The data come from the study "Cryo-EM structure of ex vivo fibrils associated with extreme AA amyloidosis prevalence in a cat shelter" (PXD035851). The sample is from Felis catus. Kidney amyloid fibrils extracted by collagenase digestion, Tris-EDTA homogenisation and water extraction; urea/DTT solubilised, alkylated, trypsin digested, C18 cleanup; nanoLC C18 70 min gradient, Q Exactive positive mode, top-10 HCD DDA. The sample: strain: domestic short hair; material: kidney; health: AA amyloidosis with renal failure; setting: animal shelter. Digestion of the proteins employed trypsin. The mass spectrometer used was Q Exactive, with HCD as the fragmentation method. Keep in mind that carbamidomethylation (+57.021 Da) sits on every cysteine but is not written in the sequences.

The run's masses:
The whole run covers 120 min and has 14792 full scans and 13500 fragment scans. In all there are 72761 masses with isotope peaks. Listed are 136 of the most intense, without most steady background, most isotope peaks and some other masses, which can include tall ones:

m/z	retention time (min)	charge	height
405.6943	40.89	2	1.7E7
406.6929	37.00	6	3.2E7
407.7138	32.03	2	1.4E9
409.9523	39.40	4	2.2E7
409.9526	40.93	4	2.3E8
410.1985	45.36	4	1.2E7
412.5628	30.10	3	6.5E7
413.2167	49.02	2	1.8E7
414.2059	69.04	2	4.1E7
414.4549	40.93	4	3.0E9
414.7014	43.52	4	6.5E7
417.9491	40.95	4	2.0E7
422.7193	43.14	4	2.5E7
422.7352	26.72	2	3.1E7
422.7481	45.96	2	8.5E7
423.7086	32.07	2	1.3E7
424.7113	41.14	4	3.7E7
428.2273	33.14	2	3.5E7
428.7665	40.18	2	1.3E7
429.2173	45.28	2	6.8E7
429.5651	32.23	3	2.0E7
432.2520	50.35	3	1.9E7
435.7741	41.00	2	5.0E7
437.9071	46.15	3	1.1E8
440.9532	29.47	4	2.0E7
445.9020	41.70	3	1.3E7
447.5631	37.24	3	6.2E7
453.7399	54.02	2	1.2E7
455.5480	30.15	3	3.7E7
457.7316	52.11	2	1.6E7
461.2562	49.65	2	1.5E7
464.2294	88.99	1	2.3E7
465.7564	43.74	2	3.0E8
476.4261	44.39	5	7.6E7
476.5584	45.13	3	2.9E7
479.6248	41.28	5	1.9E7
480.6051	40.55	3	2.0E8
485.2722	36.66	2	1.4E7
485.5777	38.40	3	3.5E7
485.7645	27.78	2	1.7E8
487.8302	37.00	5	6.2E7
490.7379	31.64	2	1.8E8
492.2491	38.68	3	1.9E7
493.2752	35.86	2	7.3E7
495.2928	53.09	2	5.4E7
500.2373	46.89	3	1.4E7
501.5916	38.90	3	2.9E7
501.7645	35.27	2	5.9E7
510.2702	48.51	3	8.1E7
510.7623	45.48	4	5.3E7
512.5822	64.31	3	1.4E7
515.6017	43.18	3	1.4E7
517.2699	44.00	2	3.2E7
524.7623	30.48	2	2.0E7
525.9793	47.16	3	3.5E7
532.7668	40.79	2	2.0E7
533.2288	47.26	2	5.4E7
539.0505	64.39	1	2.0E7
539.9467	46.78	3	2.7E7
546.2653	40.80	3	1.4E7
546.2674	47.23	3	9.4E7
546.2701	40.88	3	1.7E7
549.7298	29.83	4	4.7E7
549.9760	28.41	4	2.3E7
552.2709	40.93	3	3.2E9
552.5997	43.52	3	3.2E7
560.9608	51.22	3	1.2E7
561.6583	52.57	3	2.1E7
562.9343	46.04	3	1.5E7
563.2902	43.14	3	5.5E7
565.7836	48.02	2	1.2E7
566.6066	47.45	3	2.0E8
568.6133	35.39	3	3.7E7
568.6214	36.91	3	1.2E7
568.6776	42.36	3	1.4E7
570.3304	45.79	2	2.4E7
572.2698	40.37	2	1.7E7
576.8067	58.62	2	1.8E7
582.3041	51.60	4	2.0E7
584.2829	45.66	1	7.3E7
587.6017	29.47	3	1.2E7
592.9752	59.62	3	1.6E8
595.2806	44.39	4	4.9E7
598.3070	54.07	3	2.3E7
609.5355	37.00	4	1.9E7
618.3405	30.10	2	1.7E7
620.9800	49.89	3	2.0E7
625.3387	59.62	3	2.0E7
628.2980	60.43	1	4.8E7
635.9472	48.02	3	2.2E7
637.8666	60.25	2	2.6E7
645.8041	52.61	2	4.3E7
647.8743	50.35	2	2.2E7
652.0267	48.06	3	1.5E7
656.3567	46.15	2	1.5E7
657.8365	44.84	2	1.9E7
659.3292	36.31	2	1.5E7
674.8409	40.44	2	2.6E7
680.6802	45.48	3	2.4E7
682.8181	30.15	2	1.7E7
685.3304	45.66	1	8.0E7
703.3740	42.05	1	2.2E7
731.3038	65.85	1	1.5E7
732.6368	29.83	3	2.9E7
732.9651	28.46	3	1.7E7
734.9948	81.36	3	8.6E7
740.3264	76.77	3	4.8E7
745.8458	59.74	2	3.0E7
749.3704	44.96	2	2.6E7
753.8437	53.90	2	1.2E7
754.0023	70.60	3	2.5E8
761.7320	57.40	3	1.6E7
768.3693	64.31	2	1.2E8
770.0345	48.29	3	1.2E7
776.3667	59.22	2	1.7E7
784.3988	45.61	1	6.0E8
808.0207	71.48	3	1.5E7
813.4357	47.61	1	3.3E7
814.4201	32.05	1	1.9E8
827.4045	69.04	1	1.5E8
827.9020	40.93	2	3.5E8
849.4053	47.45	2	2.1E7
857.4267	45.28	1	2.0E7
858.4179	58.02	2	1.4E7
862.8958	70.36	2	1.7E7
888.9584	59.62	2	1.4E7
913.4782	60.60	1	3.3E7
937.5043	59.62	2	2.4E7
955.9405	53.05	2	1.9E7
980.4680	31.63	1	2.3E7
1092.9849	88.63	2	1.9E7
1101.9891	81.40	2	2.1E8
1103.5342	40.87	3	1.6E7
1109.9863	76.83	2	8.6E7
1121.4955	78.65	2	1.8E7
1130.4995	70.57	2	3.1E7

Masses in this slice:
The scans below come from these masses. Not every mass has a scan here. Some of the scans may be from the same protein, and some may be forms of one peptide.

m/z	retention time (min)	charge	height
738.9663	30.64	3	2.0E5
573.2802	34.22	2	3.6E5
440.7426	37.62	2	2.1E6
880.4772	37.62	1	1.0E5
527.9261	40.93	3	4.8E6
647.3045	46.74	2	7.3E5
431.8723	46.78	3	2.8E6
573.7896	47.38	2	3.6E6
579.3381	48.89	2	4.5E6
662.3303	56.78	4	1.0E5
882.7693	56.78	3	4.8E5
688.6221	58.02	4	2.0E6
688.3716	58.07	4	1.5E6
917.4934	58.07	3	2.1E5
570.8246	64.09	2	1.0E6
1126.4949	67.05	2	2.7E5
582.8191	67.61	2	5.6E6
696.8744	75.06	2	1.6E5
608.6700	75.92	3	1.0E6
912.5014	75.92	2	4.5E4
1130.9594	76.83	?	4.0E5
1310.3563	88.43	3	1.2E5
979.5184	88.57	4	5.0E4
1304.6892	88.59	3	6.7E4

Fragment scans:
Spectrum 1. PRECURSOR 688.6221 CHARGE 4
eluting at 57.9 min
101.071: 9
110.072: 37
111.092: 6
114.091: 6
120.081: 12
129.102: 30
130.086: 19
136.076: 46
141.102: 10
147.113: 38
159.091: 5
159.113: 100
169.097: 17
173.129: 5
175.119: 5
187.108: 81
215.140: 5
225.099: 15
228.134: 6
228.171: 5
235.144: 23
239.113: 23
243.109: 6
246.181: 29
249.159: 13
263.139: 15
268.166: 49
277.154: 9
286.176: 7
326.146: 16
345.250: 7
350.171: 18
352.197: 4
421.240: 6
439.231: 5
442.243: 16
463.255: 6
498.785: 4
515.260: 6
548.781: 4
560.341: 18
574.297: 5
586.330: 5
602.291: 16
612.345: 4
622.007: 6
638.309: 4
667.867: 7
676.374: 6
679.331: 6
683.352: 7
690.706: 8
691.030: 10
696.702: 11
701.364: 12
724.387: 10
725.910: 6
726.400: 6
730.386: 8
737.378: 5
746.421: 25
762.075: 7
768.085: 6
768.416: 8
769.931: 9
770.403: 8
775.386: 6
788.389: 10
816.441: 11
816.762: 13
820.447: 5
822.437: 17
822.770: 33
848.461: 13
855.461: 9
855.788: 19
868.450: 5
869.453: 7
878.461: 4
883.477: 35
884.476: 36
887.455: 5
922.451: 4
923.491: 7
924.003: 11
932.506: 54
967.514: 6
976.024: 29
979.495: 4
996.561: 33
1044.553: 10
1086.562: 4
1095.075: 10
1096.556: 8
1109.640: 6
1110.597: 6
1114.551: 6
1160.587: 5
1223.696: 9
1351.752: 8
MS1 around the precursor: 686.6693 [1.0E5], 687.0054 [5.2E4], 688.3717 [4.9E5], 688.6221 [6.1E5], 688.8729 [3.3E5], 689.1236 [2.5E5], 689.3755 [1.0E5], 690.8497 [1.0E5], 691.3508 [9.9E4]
Peptide call: VSVYITHSPAGTSVQNILHWSQVVK with an M+1 precursor (prob. 99%)
From: Lipase A, lysosomal acid type (LIPA, A0ABI7WC50)
Peaks accounted for: 159.113 (a2) | 187.108 (b2) | 932.506 (y17++) | 268.166 (b3-H2O) | 136.076 (imm. Y) | 147.113 (y1) | 110.072 (imm. H) | 884.476 (y24+++) | 883.477 (y7) | 996.561 (y8) | 822.770 (y22+++ M+1) | 129.102 (y1-H2O) | 976.024 (y18++) | 246.181 (y2) | 746.421 (y6) | 235.144 (internal VY-CO) | 239.113 (internal TH) | 130.086 (y1-NH3) | 855.788 (y23+++ M+1) | 560.341 (y5) | 350.171 (internal SVY) | 169.097 (b2-H2O) | 822.437 (y22+++) | 326.146 (internal THS) | 442.243 (y7++) | 263.139 (internal VY) | 225.099 (internal HS) | 249.159 (internal YI-CO) | 848.461 (y15++) | 696.702 (y19+++) | 924.003 (y17-NH3++) | 1095.075 (y20++) | 1044.553 (y19++) | 101.071 (imm. Q) | 1223.696 (y10) | 277.154 (internal YI) | 855.461 (y23+++) | 768.416 (y21+++ M+1) | 730.386 (y20+++) | 1351.752 (y11) | 869.453 (b8-H2O) | 667.867 (y11-NH3++) | 345.250 (y3) | 286.176 (b3) | 676.374 (y11++) | 243.109 (internal QN) | 622.007 (y17+++) | 463.255 (internal SVYI) | 725.910 (y12++) | 967.514 (y18-NH3++) | 228.134 (internal VQ) | 515.260 (internal YITH) | 1109.640 (y9) | 768.085 (y21+++) | 159.091 (imm. W) | 215.140 (internal IT) | 439.231 (internal ITHS) | 887.455 (b8) | 228.171 (y2-H2O) | 173.129 (y3++) | 498.785 (y8++) | 352.197 (internal ITH) | 1086.562 (y20-NH3++) | 612.345 (y10++)

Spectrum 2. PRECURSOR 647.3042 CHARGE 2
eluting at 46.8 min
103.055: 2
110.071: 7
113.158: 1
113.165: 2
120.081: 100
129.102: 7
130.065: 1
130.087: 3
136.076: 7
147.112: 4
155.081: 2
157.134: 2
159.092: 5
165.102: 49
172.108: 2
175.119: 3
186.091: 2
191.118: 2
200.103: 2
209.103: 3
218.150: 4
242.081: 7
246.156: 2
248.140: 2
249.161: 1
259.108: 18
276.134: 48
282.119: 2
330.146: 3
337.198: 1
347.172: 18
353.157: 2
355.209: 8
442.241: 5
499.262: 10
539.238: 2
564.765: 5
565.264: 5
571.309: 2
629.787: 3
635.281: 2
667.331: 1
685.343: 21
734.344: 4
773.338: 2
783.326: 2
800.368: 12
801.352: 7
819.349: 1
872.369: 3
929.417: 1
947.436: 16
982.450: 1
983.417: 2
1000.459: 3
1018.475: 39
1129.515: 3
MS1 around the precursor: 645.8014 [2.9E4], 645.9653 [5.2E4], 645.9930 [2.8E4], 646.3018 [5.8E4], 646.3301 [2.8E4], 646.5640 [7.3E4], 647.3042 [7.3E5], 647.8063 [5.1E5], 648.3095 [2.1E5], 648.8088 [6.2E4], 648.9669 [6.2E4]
Peptide call: FQAFDWGSHAK (prob. 99%)
From: Lipase A, lysosomal acid type (LIPA, A0ABI7WC50)
Peaks accounted for: 120.081 (imm. F) | 276.134 (b2) | 1018.475 (y9) | 685.343 (y6) | 347.172 (b3) | 259.108 (b2-NH3) | 947.436 (y8) | 800.368 (y7) | 499.262 (y5) | 355.209 (y3) | 110.071 (imm. H) | 129.102 (y1-H2O) | 565.264 (y10-H2O++ M+1) | 564.765 (y10-H2O++) | 159.092 (imm. W) | 442.241 (y4) | 218.150 (y2) | 147.112 (y1) | 209.103 (internal HA) | 1129.515 (y10-NH3) | 130.087 (y1-NH3) | 1000.459 (y9-H2O) | 330.146 (b3-NH3) | 248.140 (a2) | 353.157 (internal GSHA) | 172.108 (internal QA-CO) | 200.103 (internal QA) | 282.119 (internal GSH) | 667.331 (y6-H2O) | 337.198 (y3-H2O) | 929.417 (y8-H2O)

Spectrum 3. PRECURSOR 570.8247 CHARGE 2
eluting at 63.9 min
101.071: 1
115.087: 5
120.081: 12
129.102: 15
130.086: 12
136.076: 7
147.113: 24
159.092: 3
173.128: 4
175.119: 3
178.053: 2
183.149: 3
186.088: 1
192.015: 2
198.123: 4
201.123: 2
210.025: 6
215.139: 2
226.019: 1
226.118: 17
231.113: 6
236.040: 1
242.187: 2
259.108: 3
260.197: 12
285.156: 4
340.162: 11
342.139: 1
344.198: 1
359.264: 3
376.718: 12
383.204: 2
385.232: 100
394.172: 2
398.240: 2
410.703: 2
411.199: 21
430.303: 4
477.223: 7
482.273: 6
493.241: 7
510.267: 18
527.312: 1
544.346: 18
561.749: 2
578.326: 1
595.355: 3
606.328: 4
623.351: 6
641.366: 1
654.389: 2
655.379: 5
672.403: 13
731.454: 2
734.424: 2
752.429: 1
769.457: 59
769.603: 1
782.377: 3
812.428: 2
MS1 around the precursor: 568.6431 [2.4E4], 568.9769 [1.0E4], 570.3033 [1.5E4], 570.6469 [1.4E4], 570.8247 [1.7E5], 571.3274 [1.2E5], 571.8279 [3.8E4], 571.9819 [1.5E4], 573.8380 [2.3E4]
Peptide call: [-17.0265]-QFLPQNAVLK (prob. 99%)
From: Lipase A, lysosomal acid type (LIPA, A0ABI7WC50)
Peaks accounted for: 385.232 (y7++) | 769.457 (y7) | 147.113 (y1) | 411.199 (internal PQNA) | 510.267 (internal PQNAV) | 544.346 (y5) | 226.118 (internal PQ) | 129.102 (y1-H2O) | 672.403 (y6) | 376.718 (y7-NH3++) | 260.197 (y2) | 120.081 (imm. F) | 130.086 (y1-NH3) | 340.162 (internal PQN) | 231.113 (a2) | 623.351 (internal PQNAVL) | 655.379 (y6-NH3) | 285.156 (internal NAV) | 430.303 (y4) | 198.123 (internal PQ-CO) | 259.108 (b2) | 782.377 (b7) | 359.264 (y3) | 242.187 (y2-H2O) | 398.240 (internal NAVL) | 344.198 (a3) | 752.429 (y7-NH3) | 101.071 (imm. Q) | 186.088 (internal NA)

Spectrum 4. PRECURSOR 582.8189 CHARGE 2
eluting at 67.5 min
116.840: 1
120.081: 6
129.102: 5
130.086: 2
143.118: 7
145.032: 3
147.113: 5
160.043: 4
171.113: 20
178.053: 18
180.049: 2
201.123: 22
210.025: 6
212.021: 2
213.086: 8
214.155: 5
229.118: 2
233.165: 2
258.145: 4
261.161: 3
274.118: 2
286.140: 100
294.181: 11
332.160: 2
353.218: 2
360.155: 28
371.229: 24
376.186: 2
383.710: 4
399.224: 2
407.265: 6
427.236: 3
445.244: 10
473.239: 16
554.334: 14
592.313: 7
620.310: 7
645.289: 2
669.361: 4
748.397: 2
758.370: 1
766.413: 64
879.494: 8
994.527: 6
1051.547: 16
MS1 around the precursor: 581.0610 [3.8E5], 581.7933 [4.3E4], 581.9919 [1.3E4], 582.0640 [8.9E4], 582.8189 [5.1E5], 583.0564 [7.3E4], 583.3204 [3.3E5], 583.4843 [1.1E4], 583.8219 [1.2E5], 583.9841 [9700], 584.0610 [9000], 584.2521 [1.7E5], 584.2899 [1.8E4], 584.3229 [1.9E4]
Peptide call: LGDIPDFLFK (prob. 99%)
From: Lipase A, lysosomal acid type (LIPA, A0ABI7WC50)
Peaks accounted for: 286.140 (b3) | 766.413 (y6) | 360.155 (internal PDF) | 371.229 (a4) | 201.123 (internal DI-CO) | 171.113 (b2) | 1051.547 (y9) | 473.239 (internal IPDF) | 554.334 (y4) | 294.181 (y2) | 879.494 (y7) | 213.086 (internal PD) | 143.118 (a2) | 620.310 (internal PDFLF) | 120.081 (imm. F) | 407.265 (y3) | 994.527 (y8) | 147.113 (y1) | 129.102 (y1-H2O) | 258.145 (a3) | 383.710 (y6++) | 669.361 (y5) | 261.161 (internal FL) | 748.397 (y6-H2O) | 130.086 (y1-NH3) | 233.165 (internal FL-CO) | 376.186 (internal DFL) | 229.118 (internal DI) | 399.224 (b4) | 758.370 (b7)

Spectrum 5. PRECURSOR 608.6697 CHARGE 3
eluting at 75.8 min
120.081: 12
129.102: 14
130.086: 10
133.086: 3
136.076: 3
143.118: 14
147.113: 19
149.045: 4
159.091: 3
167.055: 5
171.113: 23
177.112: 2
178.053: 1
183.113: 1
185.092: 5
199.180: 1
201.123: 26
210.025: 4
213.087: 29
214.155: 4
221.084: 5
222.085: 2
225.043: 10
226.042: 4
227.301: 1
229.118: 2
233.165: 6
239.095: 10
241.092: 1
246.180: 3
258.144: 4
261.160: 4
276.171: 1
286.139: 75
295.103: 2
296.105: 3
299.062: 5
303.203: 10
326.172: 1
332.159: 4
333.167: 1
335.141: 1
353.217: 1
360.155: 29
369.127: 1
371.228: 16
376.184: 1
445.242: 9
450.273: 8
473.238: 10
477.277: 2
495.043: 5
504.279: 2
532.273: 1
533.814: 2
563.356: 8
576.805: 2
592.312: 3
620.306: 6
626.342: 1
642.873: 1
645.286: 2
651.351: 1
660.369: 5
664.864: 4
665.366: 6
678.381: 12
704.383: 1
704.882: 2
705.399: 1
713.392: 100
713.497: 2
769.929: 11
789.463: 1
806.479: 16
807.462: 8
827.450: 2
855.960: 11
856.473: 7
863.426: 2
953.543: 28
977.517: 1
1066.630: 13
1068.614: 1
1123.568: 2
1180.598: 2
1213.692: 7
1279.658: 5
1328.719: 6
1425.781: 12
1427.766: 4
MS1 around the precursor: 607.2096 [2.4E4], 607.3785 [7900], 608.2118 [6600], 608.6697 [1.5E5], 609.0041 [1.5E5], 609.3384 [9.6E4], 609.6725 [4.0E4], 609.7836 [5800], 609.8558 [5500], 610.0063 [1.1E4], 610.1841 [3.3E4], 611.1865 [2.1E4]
Relative to scan 4, this peptide measures about 659.36 Da heavier. The peaks in common include that scan's b2, b3 and y1. Moved by the same mass: that scan's y2 to 953.543 (y8 here), y3 to 1066.630 (y9 here), y4 to 1213.692 (y10 here), y5 to 1328.719 (y11 here), y6 to 1425.781 (y12 here).
Peptide call: LGDIPDFLFKDLFGVK (prob. 99%)
From: Lipase A, lysosomal acid type (LIPA, A0ABI7WC50)
Peaks accounted for: 713.392 (y12++) | 286.139 (b3) | 360.155 (internal PDF) | 213.087 (internal PD) | 953.543 (y8) | 201.123 (internal DI-CO) | 171.113 (b2) | 147.113 (y1) | 806.479 (y7) | 143.118 (a2) | 129.102 (y1-H2O) | 1066.630 (y9) | 120.081 (imm. F) | 678.381 (y6) | 1425.781 (y12) | 769.929 (y13++) | 855.960 (y15++) | 303.203 (y3) | 473.238 (internal IPDF) | 130.086 (y1-NH3) | 563.356 (y5) | 450.273 (y4) | 1213.692 (y10) | 1328.719 (y11) | 620.306 (internal PDFLF) | 233.165 (internal FL-CO) | 665.366 (y11++ M+1) | 185.092 (internal PD-CO) | 660.369 (y6-H2O) | 664.864 (y11++) | 261.160 (internal FL) | 258.144 (a3) | 246.180 (y2) | 533.814 (y9++) | 704.882 (y12-NH3++) | 827.450 (y14++) | 504.279 (internal LFKD) | 229.118 (internal DI) | 477.277 (y8++) | 704.383 (y12-H2O++) | 376.184 (internal DFL) | 276.171 (internal FK) | 326.172 (internal DIP)

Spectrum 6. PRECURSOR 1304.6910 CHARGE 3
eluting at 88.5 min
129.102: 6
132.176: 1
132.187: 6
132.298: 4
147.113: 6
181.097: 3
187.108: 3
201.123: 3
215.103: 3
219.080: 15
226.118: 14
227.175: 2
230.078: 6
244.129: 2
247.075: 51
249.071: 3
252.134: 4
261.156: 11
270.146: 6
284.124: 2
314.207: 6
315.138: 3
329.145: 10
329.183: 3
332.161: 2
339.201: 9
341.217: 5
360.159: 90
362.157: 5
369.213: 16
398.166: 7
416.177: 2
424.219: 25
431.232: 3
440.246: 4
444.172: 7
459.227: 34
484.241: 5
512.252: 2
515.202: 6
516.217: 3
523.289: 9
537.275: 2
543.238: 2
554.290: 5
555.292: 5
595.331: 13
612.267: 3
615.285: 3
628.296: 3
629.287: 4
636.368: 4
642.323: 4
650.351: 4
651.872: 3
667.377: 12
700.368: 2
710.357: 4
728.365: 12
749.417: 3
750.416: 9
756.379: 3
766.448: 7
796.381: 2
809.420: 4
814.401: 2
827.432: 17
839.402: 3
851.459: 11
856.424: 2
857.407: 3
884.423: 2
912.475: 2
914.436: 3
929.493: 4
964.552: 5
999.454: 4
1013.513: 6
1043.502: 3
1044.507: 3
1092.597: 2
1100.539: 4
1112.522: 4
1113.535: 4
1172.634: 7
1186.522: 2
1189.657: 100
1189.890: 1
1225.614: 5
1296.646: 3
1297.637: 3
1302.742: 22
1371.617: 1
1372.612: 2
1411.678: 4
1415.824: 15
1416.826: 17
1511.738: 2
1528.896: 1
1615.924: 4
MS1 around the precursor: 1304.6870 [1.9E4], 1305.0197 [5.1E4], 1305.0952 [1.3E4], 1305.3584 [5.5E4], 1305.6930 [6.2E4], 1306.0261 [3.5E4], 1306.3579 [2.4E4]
Peptide call: DMLVPTAVWSGGQDLLADVNDVSILLPQITNLVYNK (prob. 99%)
From: Lipase A, lysosomal acid type (LIPA, A0ABI7WC50)
Peaks accounted for: 1189.657 (y10) | 360.159 (b3) | 247.075 (b2) | 459.227 (b4) | 424.219 (y3) | 1302.742 (y11) | 1416.826 (y12 M+1) | 827.432 (b8) | 369.213 (internal VPTA) | 219.080 (a2) | 1415.824 (y12) | 226.118 (internal PQ) | 595.331 (y10++) | 728.365 (b7) | 667.377 (internal PQITNL) | 261.156 (y2) | 851.459 (y7) | 329.145 (internal DVN) | 339.201 (internal LPQ) | 750.416 (y6) | 523.289 (y4) | 1172.634 (y10-NH3) | 444.172 (internal DVND) | 1013.513 (b9) | 314.207 (internal SIL) | 129.102 (y1-H2O) | 230.078 (internal ND) | 147.113 (y1) | 270.146 (internal PTA) | 555.292 (internal PTAVW) | 964.552 (y8) | 554.290 (internal PQITN) | 710.357 (b7-H2O) | 642.323 (internal PTAVWS) | 636.368 (y5) | 1100.539 (b10) | 252.134 (internal PTA-H2O) | 809.420 (b8-H2O) | 329.183 (internal ITN) | 651.872 (y11++) | 201.123 (internal SI) | 215.103 (internal DV) | 431.232 (a4) | 187.108 (internal VS) | 416.177 (internal NDVS) | 227.175 (internal LL) | 1092.597 (y9) | 700.368 (a7) | 244.129 (y2-NH3) | 332.161 (a3) | 1528.896 (y13)

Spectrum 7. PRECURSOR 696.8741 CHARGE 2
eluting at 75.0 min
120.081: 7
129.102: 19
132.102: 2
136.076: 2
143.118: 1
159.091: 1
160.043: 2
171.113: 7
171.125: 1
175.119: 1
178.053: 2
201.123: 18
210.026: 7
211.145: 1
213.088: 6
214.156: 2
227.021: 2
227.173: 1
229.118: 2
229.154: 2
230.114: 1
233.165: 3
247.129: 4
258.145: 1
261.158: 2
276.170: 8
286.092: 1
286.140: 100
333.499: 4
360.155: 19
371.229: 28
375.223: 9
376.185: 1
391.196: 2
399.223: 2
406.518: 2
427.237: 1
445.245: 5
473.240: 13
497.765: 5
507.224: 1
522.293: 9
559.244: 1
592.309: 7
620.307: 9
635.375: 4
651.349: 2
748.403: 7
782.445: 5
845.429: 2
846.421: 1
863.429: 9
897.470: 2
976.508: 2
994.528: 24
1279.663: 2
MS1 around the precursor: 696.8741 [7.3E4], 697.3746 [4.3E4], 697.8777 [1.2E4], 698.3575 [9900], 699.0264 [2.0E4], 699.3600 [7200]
Relative to scan 4, this peptide measures about 228.11 Da heavier. The peaks in common include that scan's b2, b3 and b4. Moved by the same mass: scan 4's y1 to 375.223 (y3 here), y2 to 522.293 (y4 here), y3 to 635.375 (y5 here), y4 to 782.445 (y6 here), y5 to 897.470 (y7 here).
Peptide call: LGDIPDFLFKDL (prob. 99%)
From: Lipase A, lysosomal acid type (LIPA, A0ABI7WC50)
Peaks accounted for: 286.140 (b3) | 371.229 (a4) | 994.528 (y8) | 360.155 (internal PDF) | 473.240 (internal IPDF) | 375.223 (y3) | 620.307 (internal PDFLF) | 522.293 (y4) | 276.170 (internal FK) | 171.113 (b2) | 120.081 (imm. F) | 748.403 (internal PDFLFK) | 213.088 (internal PD) | 782.445 (y6) | 497.765 (y8++) | 635.375 (y5) | 247.129 (y2) | 233.165 (internal FL-CO) | 399.223 (b4) | 391.196 (internal FKD) | 132.102 (y1) | 976.508 (y8-H2O) | 261.158 (internal FL) | 897.470 (y7) | 229.118 (y2-H2O) | 1279.663 (y11) | 258.145 (a3) | 143.118 (a2) | 376.185 (internal DFL) | 211.145 (internal IP)

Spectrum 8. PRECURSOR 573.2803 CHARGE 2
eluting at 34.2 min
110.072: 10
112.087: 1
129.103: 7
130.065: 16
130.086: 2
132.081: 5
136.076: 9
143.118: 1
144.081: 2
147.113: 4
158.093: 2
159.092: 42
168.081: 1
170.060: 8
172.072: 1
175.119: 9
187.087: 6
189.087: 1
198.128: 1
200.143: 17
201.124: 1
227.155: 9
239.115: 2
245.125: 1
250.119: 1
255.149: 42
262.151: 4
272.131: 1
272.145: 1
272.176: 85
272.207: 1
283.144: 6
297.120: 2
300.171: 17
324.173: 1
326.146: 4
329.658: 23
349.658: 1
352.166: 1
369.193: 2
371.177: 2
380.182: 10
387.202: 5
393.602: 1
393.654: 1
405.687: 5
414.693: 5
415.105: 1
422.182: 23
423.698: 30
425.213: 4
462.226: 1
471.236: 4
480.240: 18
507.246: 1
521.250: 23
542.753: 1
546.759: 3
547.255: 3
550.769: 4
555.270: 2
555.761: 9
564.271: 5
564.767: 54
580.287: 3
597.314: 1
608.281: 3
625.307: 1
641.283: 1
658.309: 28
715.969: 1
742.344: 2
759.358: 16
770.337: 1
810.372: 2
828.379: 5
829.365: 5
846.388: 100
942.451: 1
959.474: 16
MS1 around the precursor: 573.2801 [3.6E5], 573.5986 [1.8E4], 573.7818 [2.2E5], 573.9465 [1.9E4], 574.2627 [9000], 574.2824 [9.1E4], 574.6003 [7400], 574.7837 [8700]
Peptide call: WLSTHVCSR (prob. 99%)
From: Lipase A, lysosomal acid type (LIPA, A0ABI7WC50)
Peaks accounted for: 846.388 (y7) | 272.176 (a2) | 564.767 (parent-NH3++) | 159.092 (imm. W) | 423.698 (y7++) | 658.309 (y5) | 521.250 (y4) | 329.658 (y5++) | 422.182 (y3) | 480.240 (y8++) | 300.171 (b2) | 959.474 (y8) | 759.358 (y6) | 380.182 (y6++) | 110.072 (imm. H) | 175.119 (y1) | 829.365 (y7-NH3) | 564.271 (parent-H2O++) | 414.693 (y7-H2O++) | 828.379 (y7-H2O) | 387.202 (b3) | 262.151 (y2) | 326.146 (internal STH) | 471.236 (y8-H2O++) | 425.213 (internal STHV) | 371.177 (y6-H2O++) | 158.093 (y1-NH3) | 369.193 (b3-H2O) | 239.115 (internal TH) | 189.087 (internal ST) | 597.314 (a5) | 112.087 (imm. R-NH3) | 641.283 (y5-NH3) | 625.307 (b5) | 942.451 (y8-NH3) | 201.124 (internal LS) | 245.125 (y2-NH3)

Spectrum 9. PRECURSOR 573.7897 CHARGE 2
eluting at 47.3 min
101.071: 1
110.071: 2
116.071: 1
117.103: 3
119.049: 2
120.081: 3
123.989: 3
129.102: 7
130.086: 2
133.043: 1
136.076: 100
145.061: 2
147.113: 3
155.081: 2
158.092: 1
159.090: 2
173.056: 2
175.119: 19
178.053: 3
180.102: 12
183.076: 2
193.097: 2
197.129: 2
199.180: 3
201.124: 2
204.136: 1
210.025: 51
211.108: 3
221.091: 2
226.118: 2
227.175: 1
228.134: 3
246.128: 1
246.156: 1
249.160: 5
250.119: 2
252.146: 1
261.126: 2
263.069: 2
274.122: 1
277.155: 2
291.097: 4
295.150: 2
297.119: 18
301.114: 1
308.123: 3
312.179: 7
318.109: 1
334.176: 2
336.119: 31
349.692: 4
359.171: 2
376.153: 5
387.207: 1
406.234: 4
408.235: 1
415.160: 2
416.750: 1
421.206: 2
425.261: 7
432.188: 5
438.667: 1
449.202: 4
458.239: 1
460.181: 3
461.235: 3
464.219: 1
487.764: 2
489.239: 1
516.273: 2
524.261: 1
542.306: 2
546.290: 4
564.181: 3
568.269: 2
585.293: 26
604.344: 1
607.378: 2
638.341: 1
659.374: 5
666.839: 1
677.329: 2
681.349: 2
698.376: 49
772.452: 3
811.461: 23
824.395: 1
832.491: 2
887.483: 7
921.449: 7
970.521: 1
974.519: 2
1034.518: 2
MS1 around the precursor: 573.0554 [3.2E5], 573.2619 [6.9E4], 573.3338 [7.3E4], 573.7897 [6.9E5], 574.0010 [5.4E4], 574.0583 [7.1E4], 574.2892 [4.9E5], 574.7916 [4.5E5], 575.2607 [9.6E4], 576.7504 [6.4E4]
Peptide call: DGYILCLHR (prob. 99%)
From: Lipase A, lysosomal acid type (LIPA, A0ABI7WC50)
Peaks accounted for: 136.076 (imm. Y) | 698.376 (y5) | 336.119 (b3) | 585.293 (y4) | 811.461 (y6) | 175.119 (y1) | 312.179 (y2) | 425.261 (y3) | 249.160 (internal YI-CO) | 349.692 (y5++) | 449.202 (b4) | 406.234 (y6++) | 199.180 (internal IL-CO) | 308.123 (a3) | 173.056 (b2) | 110.071 (imm. H) | 421.206 (a4) | 681.349 (y5-NH3) | 295.150 (y2-NH3) | 568.269 (y4-NH3) | 145.061 (a2) | 277.155 (internal YI) | 487.764 (y7++) | 193.097 (internal GY-CO) | 974.519 (y7) | 516.273 (y8++) | 221.091 (internal GY) | 334.176 (internal GYI) | 227.175 (internal IL) | 158.092 (y1-NH3) | 524.261 (internal LCLH) | 246.128 (internal LC-CO) | 274.122 (internal LC) | 408.235 (y3-NH3) | 133.043 (imm. C(cam)) | 387.207 (internal ILC) | 318.109 (b3-H2O)

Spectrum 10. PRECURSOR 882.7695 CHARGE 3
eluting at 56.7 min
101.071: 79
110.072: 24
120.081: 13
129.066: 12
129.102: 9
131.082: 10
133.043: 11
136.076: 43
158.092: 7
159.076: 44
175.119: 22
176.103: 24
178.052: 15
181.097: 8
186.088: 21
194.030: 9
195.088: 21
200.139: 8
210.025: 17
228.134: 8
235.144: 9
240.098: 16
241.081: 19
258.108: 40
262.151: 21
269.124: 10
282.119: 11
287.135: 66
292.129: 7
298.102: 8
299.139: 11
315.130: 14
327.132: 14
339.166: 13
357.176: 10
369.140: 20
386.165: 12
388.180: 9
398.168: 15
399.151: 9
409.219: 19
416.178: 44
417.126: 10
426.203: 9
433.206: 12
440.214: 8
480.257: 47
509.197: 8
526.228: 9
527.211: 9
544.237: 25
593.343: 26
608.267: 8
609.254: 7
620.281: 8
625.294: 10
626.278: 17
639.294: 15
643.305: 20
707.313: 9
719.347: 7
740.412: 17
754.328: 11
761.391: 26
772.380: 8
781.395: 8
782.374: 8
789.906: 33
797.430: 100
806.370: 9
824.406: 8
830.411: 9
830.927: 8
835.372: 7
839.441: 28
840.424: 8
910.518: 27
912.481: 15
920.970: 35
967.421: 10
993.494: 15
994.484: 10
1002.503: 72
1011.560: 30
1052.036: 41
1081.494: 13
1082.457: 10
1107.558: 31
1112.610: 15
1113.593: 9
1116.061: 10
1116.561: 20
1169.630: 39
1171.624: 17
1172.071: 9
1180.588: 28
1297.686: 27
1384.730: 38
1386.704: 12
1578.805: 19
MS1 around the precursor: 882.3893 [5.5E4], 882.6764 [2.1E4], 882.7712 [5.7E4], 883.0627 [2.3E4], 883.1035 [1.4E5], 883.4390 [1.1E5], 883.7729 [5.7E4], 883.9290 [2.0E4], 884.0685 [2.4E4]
Peptide call: TGQEQVYYVGHSQGTTIGFIAFSR (prob. 99%)
From: Lipase A, lysosomal acid type (LIPA, A0ABI7WC50)
Peaks accounted for: 797.430 (y7) | 101.071 (imm. Q) | 1002.503 (y18++) | 287.135 (b3) | 480.257 (y4) | 159.076 (b2) | 416.178 (b4) | 136.076 (imm. Y) | 1052.036 (y19++) | 258.108 (internal QE) | 1169.630 (y11) | 1384.730 (y13) | 920.970 (y17++) | 789.906 (y15++) | 1107.558 (y20-NH3++) | 1011.560 (y9) | 839.441 (y16++) | 1180.588 (y21++) | 910.518 (y8) | 1297.686 (y12) | 761.391 (y14++) | 593.343 (y5) | 544.237 (b5) | 110.072 (imm. H) | 175.119 (y1) | 186.088 (internal GQ) | 195.088 (internal GH) | 262.151 (y2) | 1116.561 (y20++ M+1) | 643.305 (b6) | 409.219 (y3) | 1578.805 (y15) | 626.278 (b6-NH3) | 740.412 (y6) | 240.098 (internal QE-H2O) | 1112.610 (y10) | 993.494 (y18-H2O++) | 398.168 (b4-H2O) | 327.132 (internal YY) | 315.130 (internal GQE) | 120.081 (imm. F) | 339.166 (internal EQV-H2O) | 386.165 (internal QEQ) | 282.119 (internal GHS) | 299.139 (internal YY-CO) | 625.294 (b6-H2O) | 357.176 (internal EQV) | 131.082 (a2) | 269.124 (b3-H2O) | 1116.061 (y20++) | 1172.071 (y21-NH3++) | 426.203 (internal VYY) | 388.180 (a4) | 526.228 (b5-H2O) | 399.151 (b4-NH3) | 527.211 (b5-NH3) | 806.370 (b7) | 228.134 (internal QV) | 200.139 (internal QV-CO) | 781.395 (y15-NH3++) | 830.927 (y16-NH3++) | 158.092 (y1-NH3)

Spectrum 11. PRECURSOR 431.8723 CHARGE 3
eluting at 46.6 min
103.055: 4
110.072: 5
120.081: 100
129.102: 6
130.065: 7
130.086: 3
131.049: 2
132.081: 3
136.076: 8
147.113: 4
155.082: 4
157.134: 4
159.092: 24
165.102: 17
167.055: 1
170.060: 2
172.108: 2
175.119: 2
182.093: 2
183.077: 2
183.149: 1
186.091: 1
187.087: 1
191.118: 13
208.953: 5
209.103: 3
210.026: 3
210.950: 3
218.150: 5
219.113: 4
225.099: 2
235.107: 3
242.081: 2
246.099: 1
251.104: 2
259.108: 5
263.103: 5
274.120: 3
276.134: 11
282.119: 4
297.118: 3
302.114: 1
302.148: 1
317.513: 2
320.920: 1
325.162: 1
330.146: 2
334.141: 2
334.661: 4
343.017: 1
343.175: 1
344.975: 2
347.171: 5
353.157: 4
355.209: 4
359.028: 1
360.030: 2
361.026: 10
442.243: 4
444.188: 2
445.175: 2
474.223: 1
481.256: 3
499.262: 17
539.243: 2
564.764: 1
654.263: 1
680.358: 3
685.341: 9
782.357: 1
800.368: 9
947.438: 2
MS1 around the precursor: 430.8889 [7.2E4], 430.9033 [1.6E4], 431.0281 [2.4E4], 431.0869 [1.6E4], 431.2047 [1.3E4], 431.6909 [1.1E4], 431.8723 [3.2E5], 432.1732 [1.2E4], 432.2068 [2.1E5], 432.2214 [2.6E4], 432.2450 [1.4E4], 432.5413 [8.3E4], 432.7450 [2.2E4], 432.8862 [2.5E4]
Same neutral mass as scan 2, in a different charge state and at about the same time. The peaks in common include that scan's y1, y2, y3, y4, y5, y6, y7 and y8.
Peptide call: FQAFDWGSHAK (prob. 99%)
From: Lipase A, lysosomal acid type (LIPA, A0ABI7WC50)
Peaks accounted for: 120.081 (imm. F) | 159.092 (imm. W) | 499.262 (y5) | 191.118 (internal AF-CO) | 276.134 (b2) | 685.341 (y6) | 800.368 (y7) | 129.102 (y1-H2O) | 259.108 (b2-NH3) | 110.072 (imm. H) | 347.171 (b3) | 218.150 (y2) | 263.103 (internal FD) | 353.157 (internal GSHA) | 282.119 (internal GSH) | 355.209 (y3) | 442.243 (y4) | 334.661 (y6-NH3++) | 219.113 (internal AF) | 147.113 (y1) | 209.103 (internal HA) | 130.086 (y1-NH3) | 274.120 (internal DW-CO) | 235.107 (internal FD-CO) | 481.256 (y5-H2O) | 334.141 (internal AFD) | 225.099 (internal SH) | 947.438 (y8) | 330.146 (b3-NH3) | 343.175 (y6++) | 564.764 (y10-H2O++) | 474.223 (y8++) | 782.357 (y7-H2O) | 302.114 (internal DW)

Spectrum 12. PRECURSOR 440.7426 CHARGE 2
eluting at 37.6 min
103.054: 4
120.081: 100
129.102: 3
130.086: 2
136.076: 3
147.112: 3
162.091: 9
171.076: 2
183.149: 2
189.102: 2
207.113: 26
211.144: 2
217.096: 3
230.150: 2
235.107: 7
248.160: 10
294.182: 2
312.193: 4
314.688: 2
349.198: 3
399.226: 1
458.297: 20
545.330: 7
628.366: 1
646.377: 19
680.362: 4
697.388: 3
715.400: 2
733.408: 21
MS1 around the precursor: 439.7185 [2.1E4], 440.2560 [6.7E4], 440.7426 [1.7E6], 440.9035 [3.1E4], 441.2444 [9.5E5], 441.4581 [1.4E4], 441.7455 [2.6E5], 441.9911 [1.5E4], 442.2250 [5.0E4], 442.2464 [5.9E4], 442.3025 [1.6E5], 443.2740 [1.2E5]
Peptide call: FSTSPLTK (prob. 99%)
From: Lipase A, lysosomal acid type (LIPA, A0ABI7WC50)
Peaks accounted for: 120.081 (imm. F) | 207.113 (a2) | 733.408 (y7) | 458.297 (y4) | 646.377 (y6) | 248.160 (y2) | 545.330 (y5) | 235.107 (b2) | 312.193 (internal PLT) | 217.096 (b2-H2O) | 129.102 (y1-H2O) | 147.112 (y1) | 314.688 (y6-H2O++) | 715.400 (y7-H2O) | 211.144 (internal PL) | 294.182 (internal PLT-H2O) | 183.149 (internal PL-CO) | 230.150 (y2-H2O) | 130.086 (y1-NH3) | 399.226 (internal TSPL) | 628.366 (y6-H2O)

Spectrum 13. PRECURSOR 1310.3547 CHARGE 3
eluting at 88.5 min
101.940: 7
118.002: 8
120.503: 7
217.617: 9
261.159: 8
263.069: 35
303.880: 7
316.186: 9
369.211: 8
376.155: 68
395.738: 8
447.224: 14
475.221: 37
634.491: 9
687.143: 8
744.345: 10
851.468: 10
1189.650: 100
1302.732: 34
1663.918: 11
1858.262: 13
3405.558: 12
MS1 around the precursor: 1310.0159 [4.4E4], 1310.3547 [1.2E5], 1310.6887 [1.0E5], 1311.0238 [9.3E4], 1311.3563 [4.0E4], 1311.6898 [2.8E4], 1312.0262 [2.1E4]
Peptide call: DM[+15.9949]LVPTAVWSGGQDLLADVNDVSILLPQITNLVYNK with an M+1 precursor (prob. 60%)
From: Lipase A, lysosomal acid type (LIPA, A0ABI7WC50), if the peptide is right
Peaks accounted for: 1189.650 (y10) | 376.155 (b3) | 475.221 (b4) | 263.069 (b2) | 1302.732 (y11) | 447.224 (a4) | 744.345 (b7) | 851.468 (y7) | 369.211 (internal VPTA) | 261.159 (y2)

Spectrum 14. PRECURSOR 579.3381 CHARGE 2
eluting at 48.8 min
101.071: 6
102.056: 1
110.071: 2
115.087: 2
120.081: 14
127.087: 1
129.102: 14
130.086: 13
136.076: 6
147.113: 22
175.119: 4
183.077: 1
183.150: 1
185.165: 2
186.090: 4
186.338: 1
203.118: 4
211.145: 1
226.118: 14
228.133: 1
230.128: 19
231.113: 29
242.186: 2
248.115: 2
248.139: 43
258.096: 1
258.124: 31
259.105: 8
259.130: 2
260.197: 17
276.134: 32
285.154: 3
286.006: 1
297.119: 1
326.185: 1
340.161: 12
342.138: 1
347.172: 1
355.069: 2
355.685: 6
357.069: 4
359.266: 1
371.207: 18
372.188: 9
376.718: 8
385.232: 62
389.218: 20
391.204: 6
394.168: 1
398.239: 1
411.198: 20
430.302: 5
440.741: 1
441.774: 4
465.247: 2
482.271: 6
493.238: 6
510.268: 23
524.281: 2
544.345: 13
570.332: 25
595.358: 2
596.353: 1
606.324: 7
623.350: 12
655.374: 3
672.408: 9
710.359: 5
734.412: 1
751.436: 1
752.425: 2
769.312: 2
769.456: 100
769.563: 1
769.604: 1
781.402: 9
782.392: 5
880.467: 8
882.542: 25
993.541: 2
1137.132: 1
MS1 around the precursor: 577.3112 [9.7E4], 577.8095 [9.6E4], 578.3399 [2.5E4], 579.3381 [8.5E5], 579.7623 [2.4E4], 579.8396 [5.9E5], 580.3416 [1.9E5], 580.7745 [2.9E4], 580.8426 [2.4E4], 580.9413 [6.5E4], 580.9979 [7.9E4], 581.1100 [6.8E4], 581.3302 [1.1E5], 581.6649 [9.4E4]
Against scan 3, this peptide measures about 17.03 Da heavier. Recurring here: that scan's y1, y2, y3, y4, y5, y6, y7 and y7++. Moved by the same mass: scan 3's b2 to 276.134.
Peptide call: QFLPQNAVLK (prob. 99%)
From: Lipase A, lysosomal acid type (LIPA, A0ABI7WC50)
Peaks accounted for: 769.456 (y7) | 385.232 (y7++) | 248.139 (a2) | 276.134 (b2) | 258.124 (b2-H2O) | 570.332 (parent-H2O++) | 882.542 (y8) | 510.268 (internal PQNAV) | 147.113 (y1) | 411.198 (internal PQNA) | 389.218 (b3) | 371.207 (b3-H2O) | 260.197 (y2) | 129.102 (y1-H2O) | 226.118 (internal PQ) | 120.081 (imm. F) | 544.345 (y5) | 130.086 (y1-NH3) | 623.350 (internal PQNAVL) | 340.161 (internal PQN) | 781.402 (b7-H2O) | 372.188 (b3-NH3) | 672.408 (y6) | 880.467 (b8-H2O) | 376.718 (y7-NH3++) | 259.105 (b2-NH3) | 101.071 (a1) | 710.359 (b6-H2O) | 430.302 (y4) | 441.774 (y8++) | 655.374 (y6-NH3) | 285.154 (internal NAV) | 242.186 (y2-H2O) | 752.425 (y7-NH3) | 359.266 (y3) | 183.150 (internal LP-CO) | 398.239 (internal NAVL) | 211.145 (internal LP)

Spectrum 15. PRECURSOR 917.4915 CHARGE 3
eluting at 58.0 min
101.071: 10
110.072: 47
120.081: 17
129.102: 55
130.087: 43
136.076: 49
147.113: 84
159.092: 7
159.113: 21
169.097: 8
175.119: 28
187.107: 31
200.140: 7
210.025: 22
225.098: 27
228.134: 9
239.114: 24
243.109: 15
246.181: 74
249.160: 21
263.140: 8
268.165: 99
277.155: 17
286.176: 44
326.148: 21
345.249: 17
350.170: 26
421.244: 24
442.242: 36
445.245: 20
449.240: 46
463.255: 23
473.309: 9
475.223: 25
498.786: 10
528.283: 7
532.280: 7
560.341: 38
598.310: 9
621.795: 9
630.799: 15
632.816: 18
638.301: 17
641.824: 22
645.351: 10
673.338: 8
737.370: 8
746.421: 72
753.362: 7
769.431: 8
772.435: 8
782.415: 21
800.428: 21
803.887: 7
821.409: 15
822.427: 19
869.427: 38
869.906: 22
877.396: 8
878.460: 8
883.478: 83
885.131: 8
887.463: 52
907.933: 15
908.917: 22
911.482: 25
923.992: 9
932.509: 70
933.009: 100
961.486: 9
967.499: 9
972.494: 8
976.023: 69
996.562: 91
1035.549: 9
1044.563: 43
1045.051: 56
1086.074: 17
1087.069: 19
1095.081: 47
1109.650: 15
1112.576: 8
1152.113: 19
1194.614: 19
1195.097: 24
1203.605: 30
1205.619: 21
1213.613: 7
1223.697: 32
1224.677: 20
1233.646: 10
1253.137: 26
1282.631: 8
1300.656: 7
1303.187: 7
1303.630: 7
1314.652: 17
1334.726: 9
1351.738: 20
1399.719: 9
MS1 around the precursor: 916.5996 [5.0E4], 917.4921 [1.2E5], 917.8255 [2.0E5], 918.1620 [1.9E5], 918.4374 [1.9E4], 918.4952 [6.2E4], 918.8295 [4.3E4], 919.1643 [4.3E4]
Peptide call: VSVYITHSPAGTSVQNILHWSQVVK (prob. 99%)
From: Lipase A, lysosomal acid type (LIPA, A0ABI7WC50)
Peaks accounted for: 933.009 (y17++ M+1) | 268.165 (b3-H2O) | 996.562 (y8) | 147.113 (y1) | 883.478 (y7) | 246.181 (y2) | 746.421 (y6) | 932.509 (y17++) | 976.023 (y18++) | 129.102 (y1-H2O) | 887.463 (b8) | 136.076 (imm. Y) | 110.072 (imm. H) | 1095.081 (y20++) | 449.240 (b4) | 286.176 (b3) | 1044.563 (y19++) | 130.087 (y1-NH3) | 560.341 (y5) | 442.242 (y7++) | 1223.697 (y10) | 187.107 (b2) | 1203.605 (b22++) | 225.098 (internal HS) | 350.170 (internal SVY) | 1253.137 (b23++) | 911.482 (parent-H2O+++) | 239.114 (internal TH) | 1195.097 (b22-NH3++) | 421.244 (a4) | 463.255 (internal SVYI) | 641.824 (b13-H2O++) | 159.113 (a2) | 326.148 (internal THS) | 249.160 (internal YI-CO) | 782.415 (b7-H2O) | 800.428 (b7) | 1351.738 (y11) | 1194.614 (b22-H2O++) | 1087.069 (b20-H2O++) | 277.155 (internal YI) | 345.249 (y3) | 1086.074 (y20-H2O++) | 821.409 (b16++) | 243.109 (internal QN) | 1109.650 (y9) | 101.071 (imm. Q) | 498.786 (y8++) | 645.351 (b6-H2O) | 923.992 (y17-NH3++) | 1399.719 (b14) | 967.499 (y18-NH3++) | 228.134 (internal VQ) | 598.310 (b12-H2O++) | 473.309 (y4) | 1334.726 (y11-NH3) | 1035.549 (y19-H2O++) | 1112.576 (b11) | 263.140 (internal VY) | 772.435 (a7) | 1282.631 (b13-H2O) | 169.097 (b2-H2O) | 769.431 (y13++) | 200.140 (internal VQ-CO) | 528.283 (b10++) | 1300.656 (b13) | 159.092 (imm. W) | 1213.613 (b12)

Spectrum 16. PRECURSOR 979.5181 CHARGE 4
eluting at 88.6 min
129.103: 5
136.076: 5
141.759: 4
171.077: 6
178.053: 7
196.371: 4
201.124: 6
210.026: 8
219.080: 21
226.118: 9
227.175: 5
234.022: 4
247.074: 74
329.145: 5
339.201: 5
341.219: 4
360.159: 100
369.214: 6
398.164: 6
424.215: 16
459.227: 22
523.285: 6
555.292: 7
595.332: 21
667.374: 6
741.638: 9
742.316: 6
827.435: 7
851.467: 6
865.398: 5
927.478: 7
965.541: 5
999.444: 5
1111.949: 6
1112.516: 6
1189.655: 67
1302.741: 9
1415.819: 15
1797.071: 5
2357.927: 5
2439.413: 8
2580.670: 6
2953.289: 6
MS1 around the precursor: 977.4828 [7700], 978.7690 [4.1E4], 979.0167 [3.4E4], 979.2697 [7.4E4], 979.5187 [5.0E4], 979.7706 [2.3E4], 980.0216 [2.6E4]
Peptide call: DMLVPTAVWSGGQDLLADVNDVSILLPQITNLVYNK with an M+3 precursor (prob. 75%); alternatively DMLVPTAVWSGGQDLLADVN[+0.9840]DVSILLPQITNLVYNK with an M+2 precursor (prob. 10%)
The extra dalton could be deamidation or an isotope peak.
From: Lipase A, lysosomal acid type (LIPA, A0ABI7WC50)
Peaks accounted for (top candidate): 360.159 (b3) | 247.074 (b2) | 1189.655 (y10) | 459.227 (b4) | 219.080 (a2) | 595.332 (y10++) | 424.215 (y3) | 1415.819 (y12) | 226.118 (internal PQ) | 1302.741 (y11) | 555.292 (internal PTAVW) | 827.435 (b8) | 523.285 (y4) | 201.124 (internal SI) | 667.374 (internal PQITNL) | 851.467 (y7) | 369.214 (internal VPTA) | 136.076 (imm. Y) | 129.103 (y1-H2O) | 227.175 (internal LL) | 329.145 (internal DVN) | 339.201 (internal LPQ)

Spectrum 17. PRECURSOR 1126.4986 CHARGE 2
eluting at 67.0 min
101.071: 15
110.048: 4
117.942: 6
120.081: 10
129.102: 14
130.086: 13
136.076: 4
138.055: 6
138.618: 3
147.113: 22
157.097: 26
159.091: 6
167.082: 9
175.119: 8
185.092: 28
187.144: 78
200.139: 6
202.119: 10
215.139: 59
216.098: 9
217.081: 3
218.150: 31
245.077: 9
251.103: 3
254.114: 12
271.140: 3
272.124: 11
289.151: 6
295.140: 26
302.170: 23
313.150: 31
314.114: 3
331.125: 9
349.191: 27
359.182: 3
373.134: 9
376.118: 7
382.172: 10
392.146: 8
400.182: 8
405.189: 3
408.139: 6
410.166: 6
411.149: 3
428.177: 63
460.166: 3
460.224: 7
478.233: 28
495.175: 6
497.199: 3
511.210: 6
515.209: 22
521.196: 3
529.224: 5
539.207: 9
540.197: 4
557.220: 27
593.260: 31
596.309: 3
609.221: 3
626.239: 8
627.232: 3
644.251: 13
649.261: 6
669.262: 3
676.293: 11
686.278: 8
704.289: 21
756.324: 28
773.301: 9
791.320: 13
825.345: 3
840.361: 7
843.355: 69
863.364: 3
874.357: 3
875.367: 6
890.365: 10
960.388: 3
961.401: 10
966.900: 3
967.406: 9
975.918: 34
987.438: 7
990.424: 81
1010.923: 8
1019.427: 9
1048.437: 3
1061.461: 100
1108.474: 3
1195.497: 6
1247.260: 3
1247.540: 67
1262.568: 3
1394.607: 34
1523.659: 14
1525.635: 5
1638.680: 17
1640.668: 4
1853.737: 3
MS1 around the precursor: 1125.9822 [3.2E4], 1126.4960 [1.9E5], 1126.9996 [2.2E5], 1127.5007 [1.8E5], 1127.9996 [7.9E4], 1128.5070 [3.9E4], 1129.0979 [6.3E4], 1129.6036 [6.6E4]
Peptide call: TLSPSQDEFWAFSYDEMAK (prob. 99%)
From: Lipase A, lysosomal acid type (LIPA, A0ABI7WC50)
Peaks accounted for: 1061.461 (y9) | 990.424 (y8) | 187.144 (a2) | 843.355 (y7) | 1247.540 (y10) | 428.177 (internal PSQD) | 215.139 (b2) | 975.918 (y16++) | 1394.607 (y11) | 218.150 (y2) | 593.260 (y5) | 313.150 (internal PSQ) | 185.092 (internal SP) | 478.233 (y4) | 756.324 (y6) | 557.220 (internal PSQDE) | 349.191 (y3) | 157.097 (internal SP-CO) | 295.140 (internal PSQ-H2O) | 302.170 (b3) | 147.113 (y1) | 704.289 (internal PSQDEF) | 1638.680 (y13) | 101.071 (imm. Q) | 129.102 (y1-H2O) | 1523.659 (y12) | 130.086 (y1-NH3) | 254.114 (internal SPS-H2O) | 272.124 (internal SPS) | 120.081 (imm. F) | 245.077 (internal DE) | 216.098 (internal SQ) | 331.125 (internal SQD) | 967.406 (y16-NH3++) | 167.082 (internal SP-H2O) | 1019.427 (y17++) | 373.134 (internal QDE) | 400.182 (internal SPSQ) | 392.146 (internal DEF) | 1010.923 (y17-NH3++) | 460.224 (y4-H2O) | 987.438 (b9-H2O) | 376.118 (internal DEM) | 159.091 (imm. W) | 408.139 (internal YDE) | 495.175 (internal SYDE) | 200.139 (y2-H2O) | 136.076 (imm. Y) | 966.900 (y16-H2O++) | 596.309 (b6-H2O) | 460.166 (internal SQDE) | 251.103 (internal SY) | 217.081 (internal DE-CO) | 405.189 (internal FWA) | 1262.568 (b11) | 825.345 (y7-H2O)

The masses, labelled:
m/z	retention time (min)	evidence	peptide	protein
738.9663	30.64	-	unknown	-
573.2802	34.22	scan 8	WLSTHVCSR	LIPA
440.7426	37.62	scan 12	FSTSPLTK	LIPA
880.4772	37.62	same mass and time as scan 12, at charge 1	FSTSPLTK	LIPA
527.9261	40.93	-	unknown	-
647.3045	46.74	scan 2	FQAFDWGSHAK	LIPA
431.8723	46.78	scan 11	FQAFDWGSHAK	LIPA
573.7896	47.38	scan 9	DGYILCLHR	LIPA
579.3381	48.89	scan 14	QFLPQNAVLK	LIPA
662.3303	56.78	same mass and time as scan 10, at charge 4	TGQEQVYYVGHSQGTTIGFIAFSR	LIPA
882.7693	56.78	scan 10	TGQEQVYYVGHSQGTTIGFIAFSR	LIPA
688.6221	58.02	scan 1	VSVYITHSPAGTSVQNILHWSQVVK with an M+1 precursor	LIPA
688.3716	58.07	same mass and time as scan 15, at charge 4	VSVYITHSPAGTSVQNILHWSQVVK	LIPA
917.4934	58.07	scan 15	VSVYITHSPAGTSVQNILHWSQVVK	LIPA
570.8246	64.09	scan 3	[-17.0265]-QFLPQNAVLK	LIPA
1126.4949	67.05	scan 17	TLSPSQDEFWAFSYDEMAK	LIPA
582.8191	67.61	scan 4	LGDIPDFLFK	LIPA
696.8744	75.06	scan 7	LGDIPDFLFKDL	LIPA
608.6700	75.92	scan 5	LGDIPDFLFKDLFGVK	LIPA
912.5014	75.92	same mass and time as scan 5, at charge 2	LGDIPDFLFKDLFGVK	LIPA
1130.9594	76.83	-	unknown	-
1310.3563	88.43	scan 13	DM[+15.9949]LVPTAVWSGGQDLLADVNDVSILLPQITNLVYNK with an M+1 precursor (uncertain)	LIPA, if the peptide is right
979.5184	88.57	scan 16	DMLVPTAVWSGGQDLLADVNDVSILLPQITNLVYNK with an M+3 precursor (uncertain)	LIPA
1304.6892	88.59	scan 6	DMLVPTAVWSGGQDLLADVNDVSILLPQITNLVYNK	LIPA

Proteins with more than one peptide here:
- Scans 1, 2, 3, 4, 5, 6, 7, 8, 9, 10, 11, 12, 14, 15, 16 and 17: 12 peptides of Lipase A, lysosomal acid type (LIPA, A0ABI7WC50). These scans cover residues 183-191, 257-275, 289-312, 334-376, 403-427, 431-441 and 458-493 of its 517 residues. Scan 13 may belong here too.